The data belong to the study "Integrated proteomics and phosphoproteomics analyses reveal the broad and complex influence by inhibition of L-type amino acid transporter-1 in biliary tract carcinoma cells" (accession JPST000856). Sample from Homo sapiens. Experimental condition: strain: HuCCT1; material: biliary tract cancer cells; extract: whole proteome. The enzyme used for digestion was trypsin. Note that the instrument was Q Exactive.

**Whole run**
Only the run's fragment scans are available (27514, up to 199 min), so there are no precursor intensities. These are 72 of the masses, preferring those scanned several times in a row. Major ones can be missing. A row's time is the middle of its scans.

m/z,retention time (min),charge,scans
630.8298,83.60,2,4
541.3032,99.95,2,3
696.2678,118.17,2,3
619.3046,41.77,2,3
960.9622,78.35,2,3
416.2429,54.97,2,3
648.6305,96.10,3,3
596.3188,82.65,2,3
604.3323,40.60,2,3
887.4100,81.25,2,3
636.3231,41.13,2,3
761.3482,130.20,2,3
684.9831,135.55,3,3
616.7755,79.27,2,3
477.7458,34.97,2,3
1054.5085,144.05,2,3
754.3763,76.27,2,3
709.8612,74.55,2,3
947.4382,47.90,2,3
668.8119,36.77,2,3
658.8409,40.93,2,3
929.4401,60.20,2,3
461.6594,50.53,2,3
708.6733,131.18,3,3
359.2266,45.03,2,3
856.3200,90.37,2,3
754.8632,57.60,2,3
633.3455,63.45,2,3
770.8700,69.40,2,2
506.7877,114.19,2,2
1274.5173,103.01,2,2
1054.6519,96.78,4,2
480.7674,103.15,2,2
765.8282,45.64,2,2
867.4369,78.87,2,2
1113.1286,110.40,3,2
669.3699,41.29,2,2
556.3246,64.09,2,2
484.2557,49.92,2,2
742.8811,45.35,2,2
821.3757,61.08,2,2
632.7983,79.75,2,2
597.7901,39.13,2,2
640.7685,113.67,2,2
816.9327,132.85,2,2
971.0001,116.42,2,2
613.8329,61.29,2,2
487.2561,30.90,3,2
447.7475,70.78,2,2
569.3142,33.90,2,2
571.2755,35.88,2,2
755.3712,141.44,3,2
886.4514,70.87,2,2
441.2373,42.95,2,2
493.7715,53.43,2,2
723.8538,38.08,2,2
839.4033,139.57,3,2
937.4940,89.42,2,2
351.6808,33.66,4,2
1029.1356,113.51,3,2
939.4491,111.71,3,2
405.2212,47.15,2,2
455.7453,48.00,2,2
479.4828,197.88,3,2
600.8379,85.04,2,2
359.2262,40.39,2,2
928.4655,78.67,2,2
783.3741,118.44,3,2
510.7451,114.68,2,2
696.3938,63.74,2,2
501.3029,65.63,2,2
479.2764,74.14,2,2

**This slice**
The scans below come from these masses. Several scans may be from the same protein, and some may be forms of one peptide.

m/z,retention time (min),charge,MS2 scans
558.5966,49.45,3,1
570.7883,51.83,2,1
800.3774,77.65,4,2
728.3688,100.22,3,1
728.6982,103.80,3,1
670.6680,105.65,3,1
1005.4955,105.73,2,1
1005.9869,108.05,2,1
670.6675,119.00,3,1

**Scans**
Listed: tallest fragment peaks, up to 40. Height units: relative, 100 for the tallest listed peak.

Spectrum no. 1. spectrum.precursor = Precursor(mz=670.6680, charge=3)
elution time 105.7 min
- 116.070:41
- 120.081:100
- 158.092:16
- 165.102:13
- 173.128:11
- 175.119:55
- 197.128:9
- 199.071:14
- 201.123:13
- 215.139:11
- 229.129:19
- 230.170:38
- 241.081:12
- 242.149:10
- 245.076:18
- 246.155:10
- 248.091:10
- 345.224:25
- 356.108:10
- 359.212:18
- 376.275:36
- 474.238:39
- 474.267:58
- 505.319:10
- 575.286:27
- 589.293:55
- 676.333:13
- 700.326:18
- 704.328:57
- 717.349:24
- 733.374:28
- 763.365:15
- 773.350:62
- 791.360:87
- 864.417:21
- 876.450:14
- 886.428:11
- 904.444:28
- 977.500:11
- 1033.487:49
Putative peptide: [TMT6plex]-EDTESLEIFQN[Deamidated]EVAR
Confidence: 99%
Peak labels:
120.081: immonium F
158.092: y1-NH3+
173.128: internal SL-CO
175.119: y1+
201.123: internal SL
229.129: y2-NH3+
230.170: whole tag
245.076: internal N[Deamidated]E
246.155: y2+
345.224: y3+
359.212: b1+
474.238: b2+
474.267: y4+
575.286: b3+
589.293: y5+
676.333: a4+
700.326: y6-NH3+
704.328: b4+
717.349: y6+
763.365: a5+
773.350: b5-H2O+
791.360: b5+
864.417: y7+
876.450: a6+
886.428: b6-H2O+
904.444: b6+
977.500: y8+
1033.487: b7+

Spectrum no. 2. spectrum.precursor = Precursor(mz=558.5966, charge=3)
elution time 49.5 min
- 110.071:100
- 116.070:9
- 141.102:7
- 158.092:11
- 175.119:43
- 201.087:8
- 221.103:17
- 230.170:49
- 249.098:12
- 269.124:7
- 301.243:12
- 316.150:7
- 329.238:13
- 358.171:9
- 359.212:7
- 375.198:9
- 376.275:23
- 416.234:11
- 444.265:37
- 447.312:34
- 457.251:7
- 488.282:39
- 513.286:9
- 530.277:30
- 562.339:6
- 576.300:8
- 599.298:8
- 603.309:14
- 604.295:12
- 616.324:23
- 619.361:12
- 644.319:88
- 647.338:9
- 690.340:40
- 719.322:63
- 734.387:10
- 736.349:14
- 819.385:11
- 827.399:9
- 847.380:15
Putative peptide: [TMT6plex]-VDC[Carbamidomethyl]DQHSDIAQ[Deamidated]R
Confidence: 98%
Peak labels:
110.071: immonium H
158.092: y1-NH3+
175.119: y1+
201.087: internal AQ[Deamidated]
230.170: whole tag
301.243: a1+
316.150: internal SDI
329.238: b1+
358.171: y3-NH3+
375.198: y3+
444.265: b2+
488.282: y4+
576.300: a3+
603.309: y5+
604.295: b3+
690.340: y6+
719.322: b4+
819.385: a5+
827.399: y7+
847.380: b5+

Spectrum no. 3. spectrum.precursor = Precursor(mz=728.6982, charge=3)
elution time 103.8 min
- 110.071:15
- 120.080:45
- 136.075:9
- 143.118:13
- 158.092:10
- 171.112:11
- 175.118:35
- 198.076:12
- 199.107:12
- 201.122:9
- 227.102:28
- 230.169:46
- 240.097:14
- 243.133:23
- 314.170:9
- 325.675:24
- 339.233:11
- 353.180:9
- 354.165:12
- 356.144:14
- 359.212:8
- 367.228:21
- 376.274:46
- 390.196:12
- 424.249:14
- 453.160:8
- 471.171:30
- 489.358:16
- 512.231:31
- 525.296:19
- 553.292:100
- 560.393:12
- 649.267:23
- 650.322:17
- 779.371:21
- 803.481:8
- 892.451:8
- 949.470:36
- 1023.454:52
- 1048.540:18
Putative peptide: [TMT6plex]-HGEPEEDIVGLQ[Deamidated]AFQER
Confidence: 95%
Peak labels:
110.071: immonium H
120.080: immonium F
143.118: internal GL-CO
158.092: y1-NH3+
171.112: internal GL
175.118: y1+
199.107: internal EP-CO
227.102: internal EP
230.169: whole tag
243.133: internal LQ[Deamidated]
314.170: internal LQ[Deamidated]A
325.675: b4++
339.233: a1+
356.144: internal EPE
367.228: b1+
390.196: b5++
424.249: b2+
471.171: internal PEED
512.231: b7++
525.296: a3+
553.292: b3+
650.322: y5+
779.371: y6+
892.451: y7+
949.470: y8+
1023.454: b7+
1048.540: y9+

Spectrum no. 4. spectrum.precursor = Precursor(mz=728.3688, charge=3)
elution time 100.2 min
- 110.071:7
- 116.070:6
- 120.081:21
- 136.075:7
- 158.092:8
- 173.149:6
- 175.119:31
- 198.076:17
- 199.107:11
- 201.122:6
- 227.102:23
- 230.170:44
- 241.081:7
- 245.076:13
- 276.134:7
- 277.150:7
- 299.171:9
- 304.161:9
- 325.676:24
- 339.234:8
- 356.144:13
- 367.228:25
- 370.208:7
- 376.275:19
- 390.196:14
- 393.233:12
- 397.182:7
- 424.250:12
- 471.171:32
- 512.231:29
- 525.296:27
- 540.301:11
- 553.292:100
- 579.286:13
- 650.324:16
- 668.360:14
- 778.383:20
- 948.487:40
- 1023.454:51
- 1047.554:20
Compared with scan 3, the neutral mass is about 0.99 Da lighter. Shared peaks include scan 3's b2+, b3+, b4++, b5++, b7+, b7++, y1+ and y5+. Moved by the same mass: scan 3's y6+ to 778.383, y8+ to 948.487, y9+ to 1047.554.
Putative peptide: [TMT6plex]-HGEPEEDIVGLQAFQER
Confidence: 99%
Peak labels:
110.071: immonium H
120.081: immonium F
158.092: y1-NH3+
175.119: y1+
199.107: internal EP-CO
227.102: internal EP
230.170: whole tag
245.076: internal ED
276.134: internal FQ
277.150: b3++
299.171: internal GLQ
304.161: y2+
325.676: b4++
339.234: a1+
356.144: internal EPE
367.228: b1+
370.208: internal GLQA
390.196: b5++
424.250: b2+
471.171: internal PEED
512.231: b7++
525.296: a3+
553.292: b3+
579.286: y4+
650.324: y5+
778.383: y6+
948.487: y8+
1023.454: b7+
1047.554: y9+

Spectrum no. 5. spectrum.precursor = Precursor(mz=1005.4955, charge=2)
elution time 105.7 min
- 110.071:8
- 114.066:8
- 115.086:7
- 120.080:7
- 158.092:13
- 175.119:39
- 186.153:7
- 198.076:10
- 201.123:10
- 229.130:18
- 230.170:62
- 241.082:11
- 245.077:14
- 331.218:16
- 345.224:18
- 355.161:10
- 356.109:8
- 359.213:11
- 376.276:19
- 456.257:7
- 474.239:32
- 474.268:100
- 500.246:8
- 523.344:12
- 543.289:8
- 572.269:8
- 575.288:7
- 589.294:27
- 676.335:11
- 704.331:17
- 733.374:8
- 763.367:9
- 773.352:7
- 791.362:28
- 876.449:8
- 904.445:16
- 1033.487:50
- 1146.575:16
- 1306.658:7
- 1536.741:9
The same neutral mass as scan 1, in a different charge state and at about the same time. Shared peaks include that scan's b4+, b5+, b6+, b7+, y1+, y3+, y4+ and y5+.
Putative peptide: [TMT6plex]-EDTESLEIFQN[Deamidated]EVAR
Confidence: 99%
Peak labels:
120.080: immonium F
158.092: y1-NH3+
175.119: y1+
201.123: internal SL
229.130: y2-NH3+
230.170: whole tag
245.077: internal N[Deamidated]E
331.218: a1+
345.224: y3+
359.213: b1+
456.257: y4-H2O+
474.239: b2+
474.268: y4+
572.269: y5-NH3+
575.288: b3+
589.294: y5+
676.335: a4+
704.331: b4+
763.367: a5+
773.352: b5-H2O+
791.362: b5+
876.449: a6+
904.445: b6+
1033.487: b7+
1146.575: b8+
1306.658: y11+
1536.741: b11+

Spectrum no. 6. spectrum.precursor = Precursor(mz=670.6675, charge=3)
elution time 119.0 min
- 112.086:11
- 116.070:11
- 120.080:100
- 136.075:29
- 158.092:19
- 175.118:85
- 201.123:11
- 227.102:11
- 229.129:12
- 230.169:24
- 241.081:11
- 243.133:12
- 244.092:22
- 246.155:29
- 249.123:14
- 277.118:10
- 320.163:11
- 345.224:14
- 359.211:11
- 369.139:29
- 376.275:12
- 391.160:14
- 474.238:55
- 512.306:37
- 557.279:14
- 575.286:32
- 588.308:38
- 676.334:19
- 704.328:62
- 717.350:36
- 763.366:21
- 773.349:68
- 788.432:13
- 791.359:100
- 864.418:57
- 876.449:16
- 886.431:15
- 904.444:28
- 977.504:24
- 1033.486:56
Same precursor as scan 1, but 13 min later. A modification may sit on another residue here, which would move the fragments between the two sites. Shared peaks include scan 1's b6+, b7+, y1+, y2+, y3+, y6+, y7+ and y8+.
Putative peptide: [TMT6plex]-EDTESLEIFQ[Deamidated]NEVAR
Confidence: 98%
Peak labels:
112.086: immonium R-NH3
120.080: immonium F
158.092: y1-NH3+
175.118: y1+
201.123: internal SL
229.129: y2-NH3+
230.169: whole tag
243.133: internal LE
244.092: internal Q[Deamidated]N
246.155: y2+
249.123: internal FQ[Deamidated]-CO
277.118: internal FQ[Deamidated]
345.224: y3+
359.211: b1+
391.160: internal FQ[Deamidated]N
474.238: b2+
557.279: b3-H2O+
575.286: b3+
588.308: y5+
676.334: a4+
704.328: b4+
717.350: y6+
763.366: a5+
773.349: b5-H2O+
791.359: b5+
864.418: y7+
876.449: a6+
886.431: b6-H2O+
904.444: b6+
977.504: y8+
1033.486: b7+

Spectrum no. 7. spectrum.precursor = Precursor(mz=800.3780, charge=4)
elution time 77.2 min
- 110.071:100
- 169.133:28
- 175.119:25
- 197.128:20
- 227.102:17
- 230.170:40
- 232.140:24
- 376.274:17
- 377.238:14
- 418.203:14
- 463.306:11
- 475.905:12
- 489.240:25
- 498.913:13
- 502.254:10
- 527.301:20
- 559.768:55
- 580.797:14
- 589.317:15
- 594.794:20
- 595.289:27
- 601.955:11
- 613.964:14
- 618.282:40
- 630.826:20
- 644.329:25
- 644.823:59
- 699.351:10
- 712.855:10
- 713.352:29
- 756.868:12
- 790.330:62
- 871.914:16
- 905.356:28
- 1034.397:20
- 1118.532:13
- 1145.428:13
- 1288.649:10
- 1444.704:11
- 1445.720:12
Putative peptide: [TMT6plex]-FPDREEN[Deamidated]AVHSTEPVVQENGDEAGEGR
Confidence: 80%
Lower-ranked matches: [TMT6plex]-FPDREENAVHSTEPVVQEN[Deamidated]GDEAGEGR, 20%
Too few site-determining ions to place the modification firmly.
Peak labels (best match):
110.071: immonium H
169.133: internal PV-CO
175.119: y1+
197.128: internal PV
227.102: internal EP
230.170: whole tag
232.140: y2+
377.238: b1+
418.203: y4+
475.905: b10+++
489.240: y5+
502.254: b6++
559.768: b7++
589.317: b3+
595.289: b8++
613.964: b14+++
618.282: y6+
644.823: b9++
713.352: b10++
756.868: b11++
790.330: y8+
871.914: b13++
1118.532: b7+
1288.649: b9+

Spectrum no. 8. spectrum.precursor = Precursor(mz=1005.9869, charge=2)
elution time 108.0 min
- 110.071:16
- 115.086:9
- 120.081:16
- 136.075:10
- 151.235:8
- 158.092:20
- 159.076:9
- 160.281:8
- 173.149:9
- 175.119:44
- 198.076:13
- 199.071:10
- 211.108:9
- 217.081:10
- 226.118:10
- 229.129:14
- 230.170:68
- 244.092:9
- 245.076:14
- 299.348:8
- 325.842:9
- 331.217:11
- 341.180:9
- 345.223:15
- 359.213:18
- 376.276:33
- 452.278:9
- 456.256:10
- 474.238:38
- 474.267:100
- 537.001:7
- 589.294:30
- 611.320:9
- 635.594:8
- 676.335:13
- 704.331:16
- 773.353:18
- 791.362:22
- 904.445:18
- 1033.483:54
Compared with scan 1, the neutral mass is about 0.98 Da heavier. Shared peaks include scan 1's b4+, b5+, b6+, b7+, y1+, y3+, y4+ and y5+.
Putative peptide: [TMT6plex]-EDTESLEIFQ[Deamidated]N[Deamidated]EVAR
Confidence: 95%
Peak labels:
120.081: immonium F
158.092: y1-NH3+
175.119: y1+
199.071: internal DT-H2O
217.081: internal DT
229.129: y2-NH3+
230.170: whole tag
245.076: internal Q[Deamidated]N[Deamidated]
331.217: a1+
345.223: y3+
359.213: b1+
456.256: y4-H2O+
474.238: b2+
474.267: y4+
589.294: y5+
676.335: a4+
704.331: b4+
773.353: b5-H2O+
791.362: b5+
904.445: b6+
1033.483: b7+

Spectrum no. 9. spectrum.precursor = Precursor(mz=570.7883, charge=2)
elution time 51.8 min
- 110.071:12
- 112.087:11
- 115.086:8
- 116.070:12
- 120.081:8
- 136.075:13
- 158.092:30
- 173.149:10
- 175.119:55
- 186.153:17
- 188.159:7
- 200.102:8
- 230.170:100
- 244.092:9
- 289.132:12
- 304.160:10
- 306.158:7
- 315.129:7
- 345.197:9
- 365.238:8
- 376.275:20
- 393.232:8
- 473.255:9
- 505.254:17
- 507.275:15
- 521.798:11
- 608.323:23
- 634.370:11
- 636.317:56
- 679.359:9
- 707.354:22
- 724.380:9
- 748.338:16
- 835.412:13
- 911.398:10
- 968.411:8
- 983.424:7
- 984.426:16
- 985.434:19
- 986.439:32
Putative peptide: [TMT6plex]-YGGEAQMR
Confidence: 99%
Peak labels:
112.087: immonium R-NH3
136.075: immonium Y
158.092: y1-NH3+
175.119: y1+
230.170: whole tag
244.092: internal GGE
289.132: y2-NH3+
306.158: y2+
315.129: internal GGEA
365.238: a1+
393.232: b1+
505.254: y4+
507.275: b3+
608.323: a4+
636.317: b4+
679.359: a5+
707.354: b5+
748.338: y7+
835.412: b6+

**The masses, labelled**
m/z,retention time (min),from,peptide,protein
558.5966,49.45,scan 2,[TMT6plex]-VDC[Carbamidomethyl]DQHSDIAQ[Deamidated]R,ERP44
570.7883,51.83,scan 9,[TMT6plex]-YGGEAQMR,NUP155
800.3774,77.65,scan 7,[TMT6plex]-FPDREEN[Deamidated]AVHSTEPVVQENGDEAGEGR (site uncertain),HDLBP
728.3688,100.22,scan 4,[TMT6plex]-HGEPEEDIVGLQAFQER,NUP155
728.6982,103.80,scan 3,[TMT6plex]-HGEPEEDIVGLQ[Deamidated]AFQER,NUP155
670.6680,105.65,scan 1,[TMT6plex]-EDTESLEIFQN[Deamidated]EVAR,ERP44
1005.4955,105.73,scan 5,[TMT6plex]-EDTESLEIFQN[Deamidated]EVAR,ERP44
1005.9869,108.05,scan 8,[TMT6plex]-EDTESLEIFQ[Deamidated]N[Deamidated]EVAR,ERP44
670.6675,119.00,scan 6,[TMT6plex]-EDTESLEIFQ[Deamidated]NEVAR,ERP44

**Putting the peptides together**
- Scans 1, 2, 5, 6 and 8: 2 peptides of Endoplasmic reticulum resident protein 44 (ERP44, Q9BS26). These scans cover residues 90-101 and 271-285 of its 406 residues.
- Scans 3, 4 and 9: 2 peptides of Nuclear pore complex protein Nup155 (NUP155, O75694). These scans cover residues 576-583 and 952-968 of its 1391 residues.